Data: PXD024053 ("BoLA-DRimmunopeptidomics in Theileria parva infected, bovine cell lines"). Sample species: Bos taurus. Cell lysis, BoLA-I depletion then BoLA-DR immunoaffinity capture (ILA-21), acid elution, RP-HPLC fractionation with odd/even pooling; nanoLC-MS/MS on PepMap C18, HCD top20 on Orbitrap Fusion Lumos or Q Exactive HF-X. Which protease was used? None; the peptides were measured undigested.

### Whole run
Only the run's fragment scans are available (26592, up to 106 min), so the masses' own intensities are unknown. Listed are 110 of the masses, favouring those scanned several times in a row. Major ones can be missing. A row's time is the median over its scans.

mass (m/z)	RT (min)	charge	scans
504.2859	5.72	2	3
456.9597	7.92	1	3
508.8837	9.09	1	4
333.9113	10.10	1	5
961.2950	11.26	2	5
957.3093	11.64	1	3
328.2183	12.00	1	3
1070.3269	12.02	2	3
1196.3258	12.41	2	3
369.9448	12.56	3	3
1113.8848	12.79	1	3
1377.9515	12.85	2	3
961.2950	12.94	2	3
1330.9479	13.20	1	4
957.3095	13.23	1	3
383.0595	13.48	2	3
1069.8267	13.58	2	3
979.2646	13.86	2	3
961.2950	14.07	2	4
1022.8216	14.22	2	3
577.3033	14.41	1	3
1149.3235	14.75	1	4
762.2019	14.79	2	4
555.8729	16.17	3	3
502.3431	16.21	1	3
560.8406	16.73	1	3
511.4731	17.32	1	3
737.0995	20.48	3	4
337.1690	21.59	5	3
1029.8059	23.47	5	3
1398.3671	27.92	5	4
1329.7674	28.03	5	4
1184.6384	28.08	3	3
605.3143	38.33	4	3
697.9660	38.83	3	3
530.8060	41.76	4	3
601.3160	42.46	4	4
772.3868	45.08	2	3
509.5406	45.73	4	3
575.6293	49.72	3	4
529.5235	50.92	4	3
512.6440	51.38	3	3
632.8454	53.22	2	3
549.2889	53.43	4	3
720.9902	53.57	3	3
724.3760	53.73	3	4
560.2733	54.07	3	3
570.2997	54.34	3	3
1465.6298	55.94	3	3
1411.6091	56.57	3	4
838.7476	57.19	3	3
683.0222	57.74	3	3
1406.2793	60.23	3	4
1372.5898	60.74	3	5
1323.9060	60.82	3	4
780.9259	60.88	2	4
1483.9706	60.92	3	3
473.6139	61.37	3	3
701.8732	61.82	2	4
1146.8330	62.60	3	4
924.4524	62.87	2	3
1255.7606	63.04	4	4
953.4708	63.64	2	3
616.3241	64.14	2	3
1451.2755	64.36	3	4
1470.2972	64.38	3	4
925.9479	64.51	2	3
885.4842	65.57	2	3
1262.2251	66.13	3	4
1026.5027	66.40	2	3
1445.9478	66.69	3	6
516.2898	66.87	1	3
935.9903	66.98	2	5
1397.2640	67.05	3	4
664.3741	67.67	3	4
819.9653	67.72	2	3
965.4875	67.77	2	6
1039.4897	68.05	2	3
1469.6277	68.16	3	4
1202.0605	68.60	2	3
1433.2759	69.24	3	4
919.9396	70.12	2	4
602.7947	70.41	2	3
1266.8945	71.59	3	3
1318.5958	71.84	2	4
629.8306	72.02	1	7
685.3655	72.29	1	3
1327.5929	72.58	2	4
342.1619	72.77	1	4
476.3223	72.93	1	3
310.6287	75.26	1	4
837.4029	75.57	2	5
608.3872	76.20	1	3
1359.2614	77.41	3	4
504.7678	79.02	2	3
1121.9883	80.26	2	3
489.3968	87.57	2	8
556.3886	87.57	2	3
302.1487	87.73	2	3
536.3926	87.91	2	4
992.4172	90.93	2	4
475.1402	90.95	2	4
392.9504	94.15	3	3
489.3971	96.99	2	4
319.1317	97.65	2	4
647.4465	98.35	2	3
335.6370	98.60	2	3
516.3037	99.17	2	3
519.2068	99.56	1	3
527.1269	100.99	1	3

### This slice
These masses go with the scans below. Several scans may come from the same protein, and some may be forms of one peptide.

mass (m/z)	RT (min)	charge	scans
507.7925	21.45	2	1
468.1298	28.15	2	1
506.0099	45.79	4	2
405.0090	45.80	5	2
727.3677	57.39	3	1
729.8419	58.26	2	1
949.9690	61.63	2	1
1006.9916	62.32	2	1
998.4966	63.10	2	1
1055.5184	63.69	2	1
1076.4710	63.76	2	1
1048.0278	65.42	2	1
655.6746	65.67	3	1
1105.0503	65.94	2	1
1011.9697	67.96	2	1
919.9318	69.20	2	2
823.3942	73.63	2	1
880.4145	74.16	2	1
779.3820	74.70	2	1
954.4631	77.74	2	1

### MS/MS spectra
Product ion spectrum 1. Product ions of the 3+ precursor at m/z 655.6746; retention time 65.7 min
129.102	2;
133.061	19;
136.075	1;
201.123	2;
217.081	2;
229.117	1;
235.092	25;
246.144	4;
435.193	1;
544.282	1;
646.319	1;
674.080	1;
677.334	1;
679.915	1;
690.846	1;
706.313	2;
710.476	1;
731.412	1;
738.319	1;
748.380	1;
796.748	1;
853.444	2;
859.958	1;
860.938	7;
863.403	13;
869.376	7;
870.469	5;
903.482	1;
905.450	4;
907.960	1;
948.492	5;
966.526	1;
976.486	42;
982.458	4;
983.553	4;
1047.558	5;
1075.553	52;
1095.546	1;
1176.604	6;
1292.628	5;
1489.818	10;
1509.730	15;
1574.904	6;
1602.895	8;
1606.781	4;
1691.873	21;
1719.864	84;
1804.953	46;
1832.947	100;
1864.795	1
Annotation: 133.061 is y1 +N; 246.144 is y2 +I; 870.469 is y7; 983.553 is y8 +I; 706.313 is b6; 869.376 is b7 +Y; 435.193 is b7 2+; 982.458 is b8 +I; 1095.546 is b9 +I; 690.846 is b11 2+ +ER; 1509.730 is b12 +E; 1606.781 is b13 +P; 1719.864 is b14 +L; 1832.947 is b15 +I; 229.117 is y2-NH3; 853.444 is y7-NH3; 966.526 is y8-NH3; 1691.873 is a14; 1804.953 is a15; 136.075 is imm Y
Likeliest peptide: DDARTFYIIEREPLIN - almost certain

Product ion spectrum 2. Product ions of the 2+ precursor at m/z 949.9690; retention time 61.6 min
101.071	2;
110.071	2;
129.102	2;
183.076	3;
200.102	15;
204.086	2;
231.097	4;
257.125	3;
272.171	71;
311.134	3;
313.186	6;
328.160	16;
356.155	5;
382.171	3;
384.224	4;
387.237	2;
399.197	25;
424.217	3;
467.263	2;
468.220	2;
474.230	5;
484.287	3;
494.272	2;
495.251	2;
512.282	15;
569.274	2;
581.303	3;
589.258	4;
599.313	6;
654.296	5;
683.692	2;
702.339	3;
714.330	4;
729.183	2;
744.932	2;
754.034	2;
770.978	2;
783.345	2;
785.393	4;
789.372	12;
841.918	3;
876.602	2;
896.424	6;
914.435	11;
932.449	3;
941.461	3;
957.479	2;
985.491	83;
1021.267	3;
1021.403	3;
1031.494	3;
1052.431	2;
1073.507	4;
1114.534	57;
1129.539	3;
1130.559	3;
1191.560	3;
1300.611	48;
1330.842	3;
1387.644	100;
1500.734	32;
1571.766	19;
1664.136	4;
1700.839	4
Annotation: 272.171 is y2 +PR; 474.230 is y4 +SD; 589.258 is y5 +D; 702.339 is y6 +L; 789.372 is y7 +S; 985.491 is y9 +PV; 1114.534 is y10 +E; 1300.611 is y11 +W; 1387.644 is y12 +S; 1500.734 is y13 +L; 1571.766 is y14 +A; 200.102 is b2 +AQ; 328.160 is b3 +Q; 399.197 is b4 +A; 512.282 is b5 +L; 599.313 is b6 +S; 785.393 is b7 +W; 914.435 is b8 +E; 183.076 is b2-NH3; 311.134 is b3-NH3; 382.171 is b4-NH3; 494.272 is b5-H2O; 495.251 is b5-NH3; 581.303 is b6-H2O; 896.424 is b8-H2O; 484.287 is a5; 257.125 is internal QQ; 313.186 is internal QAL; 101.071 is imm Q
Likeliest peptide: AQQALSWEPVSLDSDPR - almost certain

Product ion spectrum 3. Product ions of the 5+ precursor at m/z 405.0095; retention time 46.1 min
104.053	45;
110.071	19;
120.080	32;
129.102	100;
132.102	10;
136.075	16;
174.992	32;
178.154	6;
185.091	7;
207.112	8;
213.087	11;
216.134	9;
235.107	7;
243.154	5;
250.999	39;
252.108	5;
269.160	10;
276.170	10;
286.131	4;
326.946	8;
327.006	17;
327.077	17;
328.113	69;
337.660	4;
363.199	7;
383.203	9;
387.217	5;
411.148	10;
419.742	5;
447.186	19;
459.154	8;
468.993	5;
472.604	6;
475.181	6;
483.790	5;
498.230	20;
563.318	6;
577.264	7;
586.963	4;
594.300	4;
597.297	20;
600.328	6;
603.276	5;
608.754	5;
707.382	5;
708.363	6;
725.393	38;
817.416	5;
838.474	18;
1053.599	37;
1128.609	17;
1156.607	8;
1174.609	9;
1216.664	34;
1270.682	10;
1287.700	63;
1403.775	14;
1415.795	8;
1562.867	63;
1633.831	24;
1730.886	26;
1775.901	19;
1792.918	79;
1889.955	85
Annotation: 132.102 is y1 +L; 269.160 is y2 +H; 383.203 is y3 +N; 498.230 is y4 +D; 597.297 is y5 +V; 725.393 is y6 +K; 363.199 is y6 2+; 838.474 is y7 +I; 419.742 is y7 2+; 483.790 is y8 2+ +K; 1053.599 is y9 +S; 1216.664 is y10 +Y; 1287.700 is y11 +A; 1415.795 is y12 +K; 472.604 is y12 3+; 1562.867 is y13 +F; 1792.918 is y15 +DD; 459.154 is b4; 707.382 is y6-H2O; 708.363 is y6-NH3; 600.328 is y10-NH3 2+; 1270.682 is y11-NH3; 1775.901 is y15-NH3; 185.091 is internal PD-CO; 207.112 is internal AY-CO; 213.087 is internal PD; 216.134 is internal SK; 235.107 is internal AY; 252.108 is internal NH; 276.170 is internal FK; 328.113 is internal PDD; 475.181 is internal PDDF; 603.276 is internal PDDFK; 104.053 is imm M; 110.071 is imm H; 120.080 is imm F; 136.075 is imm Y
Likeliest peptide: MPDDFKAYSKIKVDNHL - almost certain

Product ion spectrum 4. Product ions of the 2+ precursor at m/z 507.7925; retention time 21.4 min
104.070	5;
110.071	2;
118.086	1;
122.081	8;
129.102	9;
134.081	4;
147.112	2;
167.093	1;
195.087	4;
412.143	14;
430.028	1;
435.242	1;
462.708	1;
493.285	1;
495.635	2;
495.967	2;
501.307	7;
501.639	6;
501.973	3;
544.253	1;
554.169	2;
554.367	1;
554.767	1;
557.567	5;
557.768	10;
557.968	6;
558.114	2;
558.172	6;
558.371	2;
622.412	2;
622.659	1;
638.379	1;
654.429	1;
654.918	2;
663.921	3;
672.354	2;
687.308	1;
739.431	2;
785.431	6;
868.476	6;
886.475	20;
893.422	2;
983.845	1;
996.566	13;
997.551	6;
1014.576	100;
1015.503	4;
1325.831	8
Annotation: 147.112 is y1 +K; 544.253 is y4 +MHE; 672.354 is y5 +K; 785.431 is y6 +I; 886.475 is y7 +T; 739.431 is b6; 868.476 is b7 +E; 129.102 is y1-H2O; 1014.576 is prec; 110.071 is imm H
Likeliest peptide: KTIKMHEK - highly likely

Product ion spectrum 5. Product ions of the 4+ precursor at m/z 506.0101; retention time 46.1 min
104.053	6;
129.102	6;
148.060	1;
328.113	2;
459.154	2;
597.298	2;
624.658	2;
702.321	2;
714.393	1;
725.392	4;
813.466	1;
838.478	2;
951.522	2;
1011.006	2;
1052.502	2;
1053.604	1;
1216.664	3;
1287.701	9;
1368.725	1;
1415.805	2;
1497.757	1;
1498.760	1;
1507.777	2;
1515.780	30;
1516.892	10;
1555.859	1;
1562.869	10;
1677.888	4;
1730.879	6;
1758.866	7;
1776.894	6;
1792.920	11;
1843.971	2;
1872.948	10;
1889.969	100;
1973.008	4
The same neutral mass as scan 3, at another charge and at about the same time. Shared peaks include that scan's y6, y7, y9, y10, y11, y12, y13 and y15.
Annotation: 597.298 is y5; 725.392 is y6 +K; 838.478 is y7 +I; 1053.604 is y9 +SK; 1216.664 is y10 +Y; 1287.701 is y11 +A; 1415.805 is y12 +K; 1562.869 is y13 +F; 1677.888 is y14 +D; 1792.920 is y15 +D; 1889.969 is y16 +P; 459.154 is b4; 1872.948 is y16-NH3; 1011.006 is prec 2+; 328.113 is internal PDD; 104.053 is imm M
Likeliest peptide: MPDDFKAYSKIKVDNHL - almost certain

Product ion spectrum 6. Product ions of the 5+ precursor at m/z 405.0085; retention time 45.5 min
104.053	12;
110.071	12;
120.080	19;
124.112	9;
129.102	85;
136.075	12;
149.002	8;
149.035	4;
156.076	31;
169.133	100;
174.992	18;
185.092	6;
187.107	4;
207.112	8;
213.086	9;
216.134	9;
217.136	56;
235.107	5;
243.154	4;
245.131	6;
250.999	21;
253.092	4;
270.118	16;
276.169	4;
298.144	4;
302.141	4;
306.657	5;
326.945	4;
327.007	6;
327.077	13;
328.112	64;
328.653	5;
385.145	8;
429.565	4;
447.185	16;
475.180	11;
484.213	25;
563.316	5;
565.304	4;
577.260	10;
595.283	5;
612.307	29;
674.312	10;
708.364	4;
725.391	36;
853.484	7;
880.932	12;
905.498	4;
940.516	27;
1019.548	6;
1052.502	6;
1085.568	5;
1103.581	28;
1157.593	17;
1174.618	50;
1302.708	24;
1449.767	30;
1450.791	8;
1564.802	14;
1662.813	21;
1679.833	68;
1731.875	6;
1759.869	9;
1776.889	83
Annotation: 156.076 is y1 +H; 270.118 is y2 +N; 385.145 is y3 +D; 484.213 is y4 +V; 612.307 is y5 +K; 306.657 is y5 2+; 725.391 is y6 +I; 853.484 is y7 +K; 940.516 is y8 +S; 1103.581 is y9 +Y; 1174.618 is y10 +A; 1302.708 is y11 +K; 1449.767 is y12 +F; 1564.802 is y13 +D; 1679.833 is y14 +D; 1776.889 is y15 +P; 245.131 is b2 +LM; 253.092 is y2-NH3; 595.283 is y5-NH3; 298.144 is y5-NH3 2+; 708.364 is y6-NH3; 1085.568 is y9-H2O; 1157.593 is y10-NH3; 1662.813 is y14-NH3; 1759.869 is y15-NH3; 217.136 is a2; 185.092 is internal PD-CO; 207.112 is internal AY-CO; 213.086 is internal PD; 216.134 is internal SK; 235.107 is internal AY; 276.169 is internal FK; 328.112 is internal PDD; 475.180 is internal PDDF; 674.312 is internal PDDFKA; 104.053 is imm M; 110.071 is imm H; 120.080 is imm F; 136.075 is imm Y
Likeliest peptide: LMPDDFKAYSKIKVDNH - almost certain

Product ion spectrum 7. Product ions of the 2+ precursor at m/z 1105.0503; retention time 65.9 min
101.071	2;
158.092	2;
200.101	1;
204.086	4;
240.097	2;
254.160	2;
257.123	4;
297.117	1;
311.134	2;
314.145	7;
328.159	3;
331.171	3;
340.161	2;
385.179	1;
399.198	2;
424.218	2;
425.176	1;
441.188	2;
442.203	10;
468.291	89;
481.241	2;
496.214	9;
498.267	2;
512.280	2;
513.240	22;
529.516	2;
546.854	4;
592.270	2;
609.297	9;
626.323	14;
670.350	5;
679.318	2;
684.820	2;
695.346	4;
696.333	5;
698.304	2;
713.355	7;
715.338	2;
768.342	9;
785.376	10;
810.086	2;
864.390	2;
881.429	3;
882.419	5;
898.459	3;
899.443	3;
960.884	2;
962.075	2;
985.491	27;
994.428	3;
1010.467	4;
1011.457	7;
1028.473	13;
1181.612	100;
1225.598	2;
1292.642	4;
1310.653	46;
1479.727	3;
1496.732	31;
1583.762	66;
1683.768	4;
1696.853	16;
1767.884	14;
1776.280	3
Annotation: 468.291 is y4; 670.350 is y6 +SD; 785.376 is y7 +D; 898.459 is y8 +L; 985.491 is y9 +S; 1181.612 is y11 +PV; 1310.653 is y12 +E; 1496.732 is y13 +W; 1583.762 is y14 +S; 1696.853 is y15 +L; 1767.884 is y16 +A; 314.145 is b3 +NAQ; 442.203 is b4 +Q; 513.240 is b5 +A; 626.323 is b6 +L; 713.355 is b7 +S; 1028.473 is b9 +WE; 768.342 is y7-NH3; 1292.642 is y12-H2O; 297.117 is b3-NH3; 425.176 is b4-NH3; 496.214 is b5-NH3; 609.297 is b6-NH3; 695.346 is b7-H2O; 696.333 is b7-NH3; 881.429 is b8-H2O; 1010.467 is b9-H2O; 1011.457 is b9-NH3; 158.092 is a2; 200.101 is internal AQ; 254.160 is internal PR; 257.123 is internal QQ; 328.159 is internal AQQ; 399.198 is internal AQQA; 101.071 is imm Q
Likeliest peptide: NAQQALSWEPVSLDSDPRPV - almost certain

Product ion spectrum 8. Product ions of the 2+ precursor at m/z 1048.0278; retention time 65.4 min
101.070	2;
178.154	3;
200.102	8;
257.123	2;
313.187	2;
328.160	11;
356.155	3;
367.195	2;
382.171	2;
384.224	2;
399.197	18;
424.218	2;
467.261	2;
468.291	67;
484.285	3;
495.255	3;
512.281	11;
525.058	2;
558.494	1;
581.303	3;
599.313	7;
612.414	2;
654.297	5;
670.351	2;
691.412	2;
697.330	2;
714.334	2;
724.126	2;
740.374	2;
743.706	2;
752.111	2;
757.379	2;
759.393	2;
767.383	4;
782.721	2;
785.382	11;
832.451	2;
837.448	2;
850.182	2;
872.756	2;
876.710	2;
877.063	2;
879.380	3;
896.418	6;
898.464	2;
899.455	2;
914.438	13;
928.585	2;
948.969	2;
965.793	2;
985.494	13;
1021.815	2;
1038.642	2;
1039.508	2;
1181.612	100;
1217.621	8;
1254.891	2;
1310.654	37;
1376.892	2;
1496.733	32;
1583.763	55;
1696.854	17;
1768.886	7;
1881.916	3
Compared with scan 7, the neutral mass is about 114.05 Da lighter. Recurring here: scan 7's y4, y6, y8, y9, y11, y13, y14 and y15. Moved by the same mass: that scan's b3 to 200.102 (b2 here), b4 to 328.160 (b3 here), b5 to 399.197 (b4 here), b6 to 512.281 (b5 here), b7 to 599.313 (b6 here).
Annotation: 468.291 is y4; 670.351 is y6 +SD; 898.464 is y8 +LD; 985.494 is y9 +S; 1181.612 is y11 +PV; 1496.733 is y13 +WE; 1583.763 is y14 +S; 1696.854 is y15 +L; 200.102 is b2 +AQ; 328.160 is b3 +Q; 399.197 is b4 +A; 512.281 is b5 +L; 599.313 is b6 +S; 914.438 is b8 +WE; 382.171 is b4-NH3; 495.255 is b5-NH3; 581.303 is b6-H2O; 767.383 is b7-H2O; 896.418 is b8-H2O; 484.285 is a5; 1039.508 is prec-NH3 2+; 257.123 is internal QQ; 313.187 is internal QAL; 101.070 is imm Q
Likeliest peptide: AQQALSWEPVSLDSDPRPV - almost certain

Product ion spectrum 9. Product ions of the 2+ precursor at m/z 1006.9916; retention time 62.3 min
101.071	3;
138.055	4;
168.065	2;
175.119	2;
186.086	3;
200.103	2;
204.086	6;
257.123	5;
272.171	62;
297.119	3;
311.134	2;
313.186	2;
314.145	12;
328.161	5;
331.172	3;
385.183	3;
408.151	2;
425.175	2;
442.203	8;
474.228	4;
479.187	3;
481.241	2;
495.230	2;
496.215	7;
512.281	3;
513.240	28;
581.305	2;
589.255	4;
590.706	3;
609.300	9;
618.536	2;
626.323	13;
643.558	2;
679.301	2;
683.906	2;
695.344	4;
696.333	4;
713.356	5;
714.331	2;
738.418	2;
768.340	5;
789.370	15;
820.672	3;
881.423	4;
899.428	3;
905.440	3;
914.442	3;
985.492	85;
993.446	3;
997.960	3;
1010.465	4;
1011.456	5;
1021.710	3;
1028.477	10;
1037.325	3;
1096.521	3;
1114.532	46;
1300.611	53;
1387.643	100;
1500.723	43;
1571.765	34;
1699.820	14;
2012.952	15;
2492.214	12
Relative to scan 2, the neutral mass is about 114.05 Da heavier. Recurring here: that scan's y5, y7, y9, y10, y11, y12, y13 and y14. Shifted by that mass: scan 2's b2 to 314.145 (b3 here), b3 to 442.203 (b4 here), b4 to 513.240 (b5 here), b5 to 626.323 (b6 here), b6 to 713.356 (b7 here).
Annotation: 175.119 is y1 +R; 272.171 is y2 +P; 474.228 is y4 +SD; 589.255 is y5 +D; 789.370 is y7 +SL; 985.492 is y9 +PV; 1114.532 is y10 +E; 1300.611 is y11 +W; 1387.643 is y12 +S; 1500.723 is y13 +L; 1571.765 is y14 +A; 1699.820 is y15 +Q; 914.442 is y16 2+ +Q; 186.086 is b2 +NA; 314.145 is b3 +Q; 442.203 is b4 +Q; 513.240 is b5 +A; 626.323 is b6 +L; 713.356 is b7 +S; 899.428 is b8 +W; 1028.477 is b9 +E; 1096.521 is y10-H2O; 905.440 is y16-H2O 2+; 297.119 is b3-NH3; 425.175 is b4-NH3; 495.230 is b5-H2O; 496.215 is b5-NH3; 609.300 is b6-NH3; 695.344 is b7-H2O; 696.333 is b7-NH3; 881.423 is b8-H2O; 1010.465 is b9-H2O; 1011.456 is b9-NH3; 2012.952 is prec; 200.103 is internal AQ; 257.123 is internal QQ; 313.186 is internal QAL; 328.161 is internal AQQ; 101.071 is imm Q
Likeliest peptide: NAQQALSWEPVSLDSDPR - almost certain

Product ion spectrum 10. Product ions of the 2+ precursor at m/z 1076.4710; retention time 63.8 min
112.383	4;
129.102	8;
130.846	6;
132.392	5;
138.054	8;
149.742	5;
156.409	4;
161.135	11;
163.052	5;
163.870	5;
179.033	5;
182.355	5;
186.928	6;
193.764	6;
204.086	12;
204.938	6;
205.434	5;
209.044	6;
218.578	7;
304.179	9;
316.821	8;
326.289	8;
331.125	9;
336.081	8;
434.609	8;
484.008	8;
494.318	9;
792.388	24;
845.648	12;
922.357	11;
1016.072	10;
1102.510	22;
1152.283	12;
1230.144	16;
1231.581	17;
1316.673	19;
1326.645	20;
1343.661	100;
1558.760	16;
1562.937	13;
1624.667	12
Annotation: 922.357 is y8; 792.388 is b6; 1102.510 is b8 +YF; 1343.661 is b10 +QI; 1558.760 is b12 +SQ; 1326.645 is b10-NH3; 331.125 is internal SQD
Likeliest peptide: ETYELRYFQISQDEDES - highly likely

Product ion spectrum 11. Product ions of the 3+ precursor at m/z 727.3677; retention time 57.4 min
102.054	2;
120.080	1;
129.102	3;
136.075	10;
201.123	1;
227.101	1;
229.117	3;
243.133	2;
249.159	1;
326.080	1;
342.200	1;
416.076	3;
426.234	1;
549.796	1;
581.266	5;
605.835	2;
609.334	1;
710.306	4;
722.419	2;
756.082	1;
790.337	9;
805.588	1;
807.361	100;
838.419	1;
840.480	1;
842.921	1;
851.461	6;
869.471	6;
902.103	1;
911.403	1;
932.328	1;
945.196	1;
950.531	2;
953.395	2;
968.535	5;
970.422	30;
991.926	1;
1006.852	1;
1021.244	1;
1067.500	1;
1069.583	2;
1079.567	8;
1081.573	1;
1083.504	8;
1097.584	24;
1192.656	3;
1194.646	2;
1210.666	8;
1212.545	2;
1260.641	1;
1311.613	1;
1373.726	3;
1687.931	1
Annotation: 581.266 is y4; 710.306 is y5 +E; 807.361 is y6 +P; 970.422 is y7 +Y; 1083.504 is y8 +L; 1212.545 is y9 +E; 1311.613 is y10 +V; 869.471 is b7; 968.535 is b8 +V; 1097.584 is b9 +E; 1210.666 is b10 +L; 605.835 is b10 2+; 1373.726 is b11 +Y; 790.337 is y6-NH3; 953.395 is y7-NH3; 609.334 is b5-H2O; 722.419 is b6-H2O; 851.461 is b7-H2O; 426.234 is b7-H2O 2+; 950.531 is b8-H2O; 1079.567 is b9-H2O; 1192.656 is b10-H2O; 102.054 is a1; 1069.583 is a9; 201.123 is internal EV-CO; 227.101 is internal PE; 229.117 is internal EV; 243.133 is internal LE; 342.200 is internal LEV; 136.075 is imm Y
Likeliest peptide: EQKQLLEVELYPEYREN - highly likely

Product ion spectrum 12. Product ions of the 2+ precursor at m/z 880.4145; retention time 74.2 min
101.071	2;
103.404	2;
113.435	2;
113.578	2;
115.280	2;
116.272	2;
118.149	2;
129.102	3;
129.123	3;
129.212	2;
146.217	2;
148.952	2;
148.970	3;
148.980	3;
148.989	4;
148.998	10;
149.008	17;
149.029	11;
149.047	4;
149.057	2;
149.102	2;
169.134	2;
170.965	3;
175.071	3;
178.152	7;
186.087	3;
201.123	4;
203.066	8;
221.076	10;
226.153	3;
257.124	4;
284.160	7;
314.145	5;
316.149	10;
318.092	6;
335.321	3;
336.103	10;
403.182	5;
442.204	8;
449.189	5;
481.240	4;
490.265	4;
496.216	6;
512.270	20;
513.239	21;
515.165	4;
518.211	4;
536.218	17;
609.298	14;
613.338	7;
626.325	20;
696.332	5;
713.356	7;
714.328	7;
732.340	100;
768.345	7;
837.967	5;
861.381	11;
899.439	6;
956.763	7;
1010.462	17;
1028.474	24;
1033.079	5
Compared with scan 9, the neutral mass is about 253.15 Da lighter. The peaks in common include scan 9's b2, b3, b4, b5, b6, b7, b8 and b9. Shifted by that mass: scan 9's y4 to 221.076 (y2 here), y5 to 336.103 (y3 here), y7 to 536.218 (y5 here), y9 to 732.340 (y7 here), y10 to 861.381 (y8 here).
Annotation: 221.076 is y2 +SD; 336.103 is y3 +D; 449.189 is y4 +L; 536.218 is y5 +S; 732.340 is y7 +PV; 861.381 is y8 +E; 186.087 is b2 +NA; 314.145 is b3 +Q; 442.204 is b4 +Q; 513.239 is b5 +A; 626.325 is b6 +L; 713.356 is b7 +S; 899.439 is b8 +W; 1028.474 is b9 +E; 203.066 is y2-H2O; 318.092 is y3-H2O; 518.211 is y5-H2O; 714.328 is y7-H2O; 496.216 is b5-NH3; 609.298 is b6-NH3; 696.332 is b7-NH3; 1010.462 is b9-H2O; 201.123 is internal LS; 257.124 is internal QQ; 284.160 is internal PVS; 316.149 is internal SLD; 403.182 is internal SLDS; 512.270 is internal PVSLD; 101.071 is imm Q
Likeliest peptide: NAQQALSWEPVSLDSD - almost certain

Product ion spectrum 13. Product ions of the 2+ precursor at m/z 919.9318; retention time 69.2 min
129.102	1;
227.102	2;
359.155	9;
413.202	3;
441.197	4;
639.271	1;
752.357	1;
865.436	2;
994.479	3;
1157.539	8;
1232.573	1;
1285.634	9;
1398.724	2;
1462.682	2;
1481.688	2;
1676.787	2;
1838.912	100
Annotation: 359.155 is b3 +KDD; 1232.573 is b11; 227.102 is b2-NH3; 1462.682 is b13-H2O
Likeliest peptide: KDDTWDSVSVVTFPEN - about even

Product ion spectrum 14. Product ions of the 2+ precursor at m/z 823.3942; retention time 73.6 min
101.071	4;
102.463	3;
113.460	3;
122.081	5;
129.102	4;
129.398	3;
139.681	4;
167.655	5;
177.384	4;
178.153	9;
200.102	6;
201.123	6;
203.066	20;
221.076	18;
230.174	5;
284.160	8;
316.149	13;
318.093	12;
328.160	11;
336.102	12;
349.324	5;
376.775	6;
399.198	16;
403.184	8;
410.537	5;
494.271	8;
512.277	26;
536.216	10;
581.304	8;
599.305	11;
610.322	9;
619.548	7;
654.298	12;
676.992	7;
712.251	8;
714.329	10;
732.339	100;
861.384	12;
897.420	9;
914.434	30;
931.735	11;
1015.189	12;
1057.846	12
Relative to scan 12, this peptide measures about 114.04 Da lighter. Shared peaks include that scan's y2, y3, y5, y7 and y8. Shifted by that mass: that scan's b3 to 200.102 (b2 here), b4 to 328.160 (b3 here), b5 to 399.198 (b4 here), b6 to 512.277 (b5 here), b7 to 599.305 (b6 here).
Annotation: 221.076 is y2 +SD; 336.102 is y3 +D; 536.216 is y5 +SL; 732.339 is y7 +PV; 861.384 is y8 +E; 200.102 is b2 +AQ; 328.160 is b3 +Q; 399.198 is b4 +A; 512.277 is b5 +L; 599.305 is b6 +S; 914.434 is b8 +WE; 203.066 is y2-H2O; 318.093 is y3-H2O; 714.329 is y7-H2O; 494.271 is b5-H2O; 581.304 is b6-H2O; 897.420 is b8-NH3; 201.123 is internal LS; 284.160 is internal PVS; 316.149 is internal SLD; 403.184 is internal SLDS; 101.071 is imm Q
Likeliest peptide: AQQALSWEPVSLDSD - almost certain

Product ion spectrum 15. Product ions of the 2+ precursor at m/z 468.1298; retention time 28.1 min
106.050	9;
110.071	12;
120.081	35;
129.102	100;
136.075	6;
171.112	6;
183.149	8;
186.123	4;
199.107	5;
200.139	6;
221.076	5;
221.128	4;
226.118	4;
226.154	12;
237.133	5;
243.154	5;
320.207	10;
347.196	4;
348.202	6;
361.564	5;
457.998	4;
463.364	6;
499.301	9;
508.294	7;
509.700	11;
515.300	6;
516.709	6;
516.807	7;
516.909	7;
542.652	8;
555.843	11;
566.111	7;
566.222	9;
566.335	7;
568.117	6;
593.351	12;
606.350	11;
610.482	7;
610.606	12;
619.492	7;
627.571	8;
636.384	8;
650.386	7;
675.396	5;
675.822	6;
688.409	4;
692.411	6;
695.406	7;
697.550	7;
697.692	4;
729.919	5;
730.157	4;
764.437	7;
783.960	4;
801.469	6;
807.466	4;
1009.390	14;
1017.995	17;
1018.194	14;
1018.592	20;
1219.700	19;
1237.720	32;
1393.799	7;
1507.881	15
Annotation: none made
Likeliest peptide: not identified

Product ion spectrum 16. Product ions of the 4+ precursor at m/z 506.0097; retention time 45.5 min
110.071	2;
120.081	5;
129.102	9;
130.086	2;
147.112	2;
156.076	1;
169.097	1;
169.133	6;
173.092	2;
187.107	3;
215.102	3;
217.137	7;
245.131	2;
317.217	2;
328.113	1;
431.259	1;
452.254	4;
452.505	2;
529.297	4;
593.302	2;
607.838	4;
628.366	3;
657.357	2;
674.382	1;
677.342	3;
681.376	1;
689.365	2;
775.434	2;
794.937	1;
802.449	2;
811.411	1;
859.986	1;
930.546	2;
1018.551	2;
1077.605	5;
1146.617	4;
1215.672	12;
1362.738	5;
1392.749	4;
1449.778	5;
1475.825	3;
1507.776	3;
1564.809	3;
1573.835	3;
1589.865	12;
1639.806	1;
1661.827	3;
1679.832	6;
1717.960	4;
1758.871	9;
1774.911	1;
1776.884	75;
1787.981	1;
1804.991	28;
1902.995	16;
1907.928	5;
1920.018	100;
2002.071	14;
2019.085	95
The same neutral mass as scan 6, at another charge and at about the same time. The peaks in common include scan 6's b2, y1, y12, y13, y14 and y15.
Annotation: 156.076 is y1 +H; 1449.778 is y12; 1564.809 is y13 +D; 1679.832 is y14 +D; 1776.884 is y15 +P; 1907.928 is y16 +M; 245.131 is b2 +LM; 1661.827 is y14-H2O; 1758.871 is y15-H2O; 217.137 is a2; 328.113 is internal PDD; 110.071 is imm H; 120.081 is imm F
Likeliest peptide: LMPDDFKAYSKIKVDNH - highly likely
Likely also present: KAESLVFVQTDKPIYKPG, 4+, precursor 505.78. Ions: 173.092 is y2; 529.297 is b5; 628.366 is b6; 674.382 is y6; 775.434 is b7; 1018.551 is y9; 1146.617 is y10; 1392.749 is y12

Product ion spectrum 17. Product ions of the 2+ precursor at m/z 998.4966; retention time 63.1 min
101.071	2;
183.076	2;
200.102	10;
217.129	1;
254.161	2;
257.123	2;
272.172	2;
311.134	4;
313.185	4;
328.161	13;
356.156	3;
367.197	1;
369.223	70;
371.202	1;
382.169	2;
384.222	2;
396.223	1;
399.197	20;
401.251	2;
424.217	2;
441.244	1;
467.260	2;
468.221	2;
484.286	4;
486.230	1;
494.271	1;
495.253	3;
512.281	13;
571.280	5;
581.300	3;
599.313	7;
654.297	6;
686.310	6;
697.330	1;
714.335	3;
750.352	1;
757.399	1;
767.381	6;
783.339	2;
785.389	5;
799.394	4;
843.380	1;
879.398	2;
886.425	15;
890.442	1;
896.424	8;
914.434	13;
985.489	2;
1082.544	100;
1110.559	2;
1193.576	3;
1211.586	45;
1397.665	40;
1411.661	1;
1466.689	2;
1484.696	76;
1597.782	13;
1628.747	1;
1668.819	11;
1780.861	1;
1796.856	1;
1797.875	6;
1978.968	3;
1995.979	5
Compared with scan 2, the neutral mass is about 97.06 Da heavier. Recurring here: scan 2's b2, b3, b4, b5, b6, b7 and b8. Moved by the same mass: scan 2's y2 to 369.223 (y3 here), y4 to 571.280 (y5 here), y5 to 686.310 (y6 here), y6 to 799.394 (y7 here), y7 to 886.425 (y8 here).
Annotation: 272.172 is y2 +RP; 369.223 is y3 +P; 571.280 is y5 +SD; 686.310 is y6 +D; 799.394 is y7 +L; 886.425 is y8 +S; 985.489 is y9 +V; 1082.544 is y10 +P; 1211.586 is y11 +E; 1397.665 is y12 +W; 1484.696 is y13 +S; 1597.782 is y14 +L; 1668.819 is y15 +A; 200.102 is b2 +AQ; 328.161 is b3 +Q; 399.197 is b4 +A; 512.281 is b5 +L; 599.313 is b6 +S; 785.389 is b7 +W; 914.434 is b8 +E; 1110.559 is b10 +PV; 254.161 is y2-H2O; 1193.576 is y11-H2O; 1466.689 is y13-H2O; 183.076 is b2-NH3; 311.134 is b3-NH3; 382.169 is b4-NH3; 494.271 is b5-H2O; 495.253 is b5-NH3; 581.300 is b6-H2O; 767.381 is b7-H2O; 896.424 is b8-H2O; 371.202 is a4; 484.286 is a5; 757.399 is a7; 1995.979 is prec; 257.123 is internal QQ; 313.185 is internal QAL; 441.244 is internal QQAL; 101.071 is imm Q
Likeliest peptide: AQQALSWEPVSLDSDPRP - almost certain

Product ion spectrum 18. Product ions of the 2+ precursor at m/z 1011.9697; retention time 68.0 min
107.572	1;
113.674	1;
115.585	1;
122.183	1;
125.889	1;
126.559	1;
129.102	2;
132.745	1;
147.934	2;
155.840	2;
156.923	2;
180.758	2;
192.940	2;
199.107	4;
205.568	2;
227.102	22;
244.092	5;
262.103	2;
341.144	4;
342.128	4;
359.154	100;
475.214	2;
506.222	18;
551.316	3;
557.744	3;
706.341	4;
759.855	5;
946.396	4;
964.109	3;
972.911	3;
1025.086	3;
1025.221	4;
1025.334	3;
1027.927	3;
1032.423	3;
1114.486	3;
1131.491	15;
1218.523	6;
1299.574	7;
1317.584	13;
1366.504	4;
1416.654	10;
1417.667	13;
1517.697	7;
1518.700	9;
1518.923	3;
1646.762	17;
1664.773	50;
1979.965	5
Annotation: 262.103 is y2 +EN; 359.154 is y3 +P; 506.222 is y4 +F; 706.341 is y6 +VT; 1032.423 is b9; 1131.491 is b10 +V; 1218.523 is b11 +S; 1317.584 is b12 +V; 1416.654 is b13 +V; 1517.697 is b14 +T; 1664.773 is b15 +F; 244.092 is y2-H2O; 341.144 is y3-H2O; 342.128 is y3-NH3; 1299.574 is b12-H2O; 1646.762 is b15-H2O; 199.107 is internal PE-CO; 227.102 is internal PE; 475.214 is internal TFPE; 1417.667 is b13 isotope; 1518.700 is b14 isotope
Likeliest peptide: SPKDDTWDSVSVVTFPEN - highly likely

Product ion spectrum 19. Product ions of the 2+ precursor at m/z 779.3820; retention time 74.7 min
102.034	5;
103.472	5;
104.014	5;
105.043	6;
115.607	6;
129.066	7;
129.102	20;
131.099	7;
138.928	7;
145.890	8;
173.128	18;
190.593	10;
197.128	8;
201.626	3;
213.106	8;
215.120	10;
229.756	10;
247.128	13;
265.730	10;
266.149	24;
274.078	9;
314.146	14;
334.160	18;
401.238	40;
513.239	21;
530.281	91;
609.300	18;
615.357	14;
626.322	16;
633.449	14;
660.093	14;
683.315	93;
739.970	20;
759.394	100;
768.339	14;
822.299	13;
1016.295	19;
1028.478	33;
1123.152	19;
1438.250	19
Relative to scan 12, this peptide measures about 202.07 Da lighter. The peaks in common include scan 12's b3, b5, b6 and b9. Moved by the same mass: that scan's y4 to 247.128 (y2 here), y5 to 334.160 (y3 here), y7 to 530.281 (y5 here).
Annotation: 247.128 is y2 +LD; 334.160 is y3 +S; 530.281 is y5 +PV; 314.146 is b3 +NAQ; 513.239 is b5 +QA; 626.322 is b6 +L; 1028.478 is b9 +SWE; 609.300 is b6-NH3
Likeliest peptide: NAQQALSWEPVSLD - highly likely

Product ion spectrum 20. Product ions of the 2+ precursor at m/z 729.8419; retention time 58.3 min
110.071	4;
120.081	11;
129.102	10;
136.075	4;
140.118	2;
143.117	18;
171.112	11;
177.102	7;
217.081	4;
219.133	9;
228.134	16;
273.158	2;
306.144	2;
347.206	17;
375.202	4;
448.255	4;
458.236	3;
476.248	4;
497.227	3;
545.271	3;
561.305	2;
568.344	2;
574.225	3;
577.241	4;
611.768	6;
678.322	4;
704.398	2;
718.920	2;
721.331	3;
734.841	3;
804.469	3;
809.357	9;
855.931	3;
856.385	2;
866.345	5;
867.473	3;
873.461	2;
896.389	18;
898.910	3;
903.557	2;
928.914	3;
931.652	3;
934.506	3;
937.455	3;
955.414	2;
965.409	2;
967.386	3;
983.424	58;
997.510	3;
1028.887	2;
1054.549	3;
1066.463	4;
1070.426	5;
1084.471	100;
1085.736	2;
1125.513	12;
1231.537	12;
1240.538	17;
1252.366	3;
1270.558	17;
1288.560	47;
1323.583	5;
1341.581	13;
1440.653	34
Annotation: 219.133 is y2 +TV; 678.322 is y6; 809.357 is y7 +M; 896.389 is y8 +S; 983.424 is y9 +S; 1084.471 is y10 +T; 1231.537 is y11 +F; 1288.560 is y12 +G; 171.112 is b2 +GL; 228.134 is b3 +G; 375.202 is b4 +F; 476.248 is b5 +T; 937.455 is b9; 1125.513 is b11 +GM; 1240.538 is b12 +D; 1341.581 is b13 +T; 965.409 is y9-H2O; 1066.463 is y10-H2O; 1270.558 is y12-H2O; 458.236 is b5-H2O; 545.271 is b6-H2O; 611.768 is b12-H2O 2+; 1323.583 is b13-H2O; 143.117 is a2; 347.206 is a4; 448.255 is a5; 217.081 is internal DT; 306.144 is internal GFT; 120.081 is imm F
Likeliest peptide: GLGFTSSMRGMDTV - almost certain

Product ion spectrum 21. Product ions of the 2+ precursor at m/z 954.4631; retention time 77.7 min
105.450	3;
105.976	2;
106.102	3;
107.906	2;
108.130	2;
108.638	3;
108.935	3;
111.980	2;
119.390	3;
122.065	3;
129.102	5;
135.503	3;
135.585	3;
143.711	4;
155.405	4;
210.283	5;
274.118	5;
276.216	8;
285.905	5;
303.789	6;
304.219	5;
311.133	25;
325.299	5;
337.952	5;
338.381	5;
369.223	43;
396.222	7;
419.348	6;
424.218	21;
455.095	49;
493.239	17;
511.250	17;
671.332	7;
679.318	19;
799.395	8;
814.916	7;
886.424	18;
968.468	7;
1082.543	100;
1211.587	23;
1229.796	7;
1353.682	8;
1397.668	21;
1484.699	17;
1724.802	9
Compared with scan 17, the neutral mass is about 88.07 Da lighter. Recurring here: that scan's y3, y7, y8, y10, y11, y12 and y13. Moved by the same mass: scan 17's b4 to 311.133 (b3 here), b5 to 424.218 (b4 here), b6 to 511.250 (b5 here).
Annotation: 369.223 is y3 +PRP; 799.395 is y7; 886.424 is y8 +S; 1082.543 is y10 +PV; 1211.587 is y11 +E; 1397.668 is y12 +W; 1484.699 is y13 +S; 311.133 is b3 +[Gln->pyro-Glu]-QQA; 424.218 is b4 +L; 511.250 is b5 +S; 968.468 is y9-NH3; 493.239 is b5-H2O; 679.318 is b6-H2O; 396.222 is a4; 274.118 is internal SW
Likeliest peptide: [Gln->pyro-Glu]-QQALSWEPVSLDSDPRP - almost certain

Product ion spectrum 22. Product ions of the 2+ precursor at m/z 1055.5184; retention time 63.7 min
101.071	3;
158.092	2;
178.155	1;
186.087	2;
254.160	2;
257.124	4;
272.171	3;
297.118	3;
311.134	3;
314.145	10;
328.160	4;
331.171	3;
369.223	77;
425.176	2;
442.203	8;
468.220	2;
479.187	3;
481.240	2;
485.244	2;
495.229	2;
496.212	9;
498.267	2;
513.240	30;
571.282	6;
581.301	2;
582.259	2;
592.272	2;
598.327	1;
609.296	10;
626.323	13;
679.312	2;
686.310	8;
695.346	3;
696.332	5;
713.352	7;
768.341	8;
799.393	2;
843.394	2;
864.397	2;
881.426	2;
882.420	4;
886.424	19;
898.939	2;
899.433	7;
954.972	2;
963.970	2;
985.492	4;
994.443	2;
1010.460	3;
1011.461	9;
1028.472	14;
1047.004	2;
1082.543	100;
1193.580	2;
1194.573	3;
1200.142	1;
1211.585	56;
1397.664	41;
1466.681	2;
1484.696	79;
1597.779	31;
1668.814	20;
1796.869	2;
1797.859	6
Against scan 9, this peptide measures about 97.05 Da heavier. Recurring here: scan 9's b2, b3, b4, b5, b6, b7, b8 and b9. Moved by the same mass: that scan's y1 to 272.171 (y2 here), y2 to 369.223 (y3 here), y4 to 571.282 (y5 here), y5 to 686.310 (y6 here), y7 to 886.424 (y8 here).
Annotation: 272.171 is y2 +RP; 369.223 is y3 +P; 571.282 is y5 +SD; 686.310 is y6 +D; 799.393 is y7 +L; 886.424 is y8 +S; 985.492 is y9 +V; 1082.543 is y10 +P; 1211.585 is y11 +E; 1397.664 is y12 +W; 1484.696 is y13 +S; 1597.779 is y14 +L; 1668.814 is y15 +A; 1796.869 is y16 +Q; 898.939 is y16 2+; 186.087 is b2 +NA; 314.145 is b3 +Q; 442.203 is b4 +Q; 513.240 is b5 +A; 626.323 is b6 +L; 713.352 is b7 +S; 899.433 is b8 +W; 1028.472 is b9 +E; 254.160 is y2-H2O; 1193.580 is y11-H2O; 1466.681 is y13-H2O; 297.118 is b3-NH3; 425.176 is b4-NH3; 495.229 is b5-H2O; 496.212 is b5-NH3; 609.296 is b6-NH3; 695.346 is b7-H2O; 696.332 is b7-NH3; 881.426 is b8-H2O; 1010.460 is b9-H2O; 158.092 is a2; 485.244 is a5; 598.327 is a6; 1047.004 is prec-NH3 2+; 257.124 is internal QQ; 328.160 is internal AQQ; 101.071 is imm Q; 1194.573 is y11-H2O isotope
Likeliest peptide: NAQQALSWEPVSLDSDPRP - almost certain

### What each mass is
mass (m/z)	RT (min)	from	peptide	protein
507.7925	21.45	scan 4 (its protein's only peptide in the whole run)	KTIKMHEK	NSA2 (rests on one peptide)
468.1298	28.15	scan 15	unknown	-
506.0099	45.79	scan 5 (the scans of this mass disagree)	MPDDFKAYSKIKVDNHL	PIP4K2B
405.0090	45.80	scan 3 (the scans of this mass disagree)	MPDDFKAYSKIKVDNHL	PIP4K2B
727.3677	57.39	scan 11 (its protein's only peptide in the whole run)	EQKQLLEVELYPEYREN	BSCL2 (rests on one peptide)
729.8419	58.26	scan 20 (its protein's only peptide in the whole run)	GLGFTSSMRGMDTV	RSRC2 (rests on one peptide)
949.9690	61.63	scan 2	AQQALSWEPVSLDSDPR	IFNGR2
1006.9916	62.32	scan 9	NAQQALSWEPVSLDSDPR	IFNGR2
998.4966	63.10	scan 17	AQQALSWEPVSLDSDPRP	IFNGR2
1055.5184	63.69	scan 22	NAQQALSWEPVSLDSDPRP	IFNGR2
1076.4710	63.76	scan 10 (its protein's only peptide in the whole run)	ETYELRYFQISQDEDES	RPL22L1 (rests on one peptide)
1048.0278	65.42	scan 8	AQQALSWEPVSLDSDPRPV	IFNGR2
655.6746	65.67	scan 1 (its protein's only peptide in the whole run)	DDARTFYIIEREPLIN	TRAPPC5 (rests on one peptide)
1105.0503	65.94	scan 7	NAQQALSWEPVSLDSDPRPV	IFNGR2
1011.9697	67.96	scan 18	SPKDDTWDSVSVVTFPEN	IFNGR2
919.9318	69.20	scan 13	KDDTWDSVSVVTFPEN (uncertain)	IFNGR2, if the peptide is right
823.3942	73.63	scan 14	AQQALSWEPVSLDSD	IFNGR2
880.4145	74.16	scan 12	NAQQALSWEPVSLDSD	IFNGR2
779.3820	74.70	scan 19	NAQQALSWEPVSLD	IFNGR2
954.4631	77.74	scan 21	[Gln->pyro-Glu]-QQALSWEPVSLDSDPRP	IFNGR2

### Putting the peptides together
- Scans 2, 7, 8, 9, 12, 14, 17, 18, 19, 21 and 22: 11 peptides of Interferon gamma receptor 2 (IFNGR2, A0A3Q1MMH6). These scans cover residues 74-93 and 343-360 of its 401 residues. Scan 13 may belong here too.
- Scans 3, 5, 6 and 16: 2 peptides of 1-phosphatidylinositol-5-phosphate 4-kinase (PIP4K2B, F1MHT2). These scans cover residues 66-83 of its 416 residues.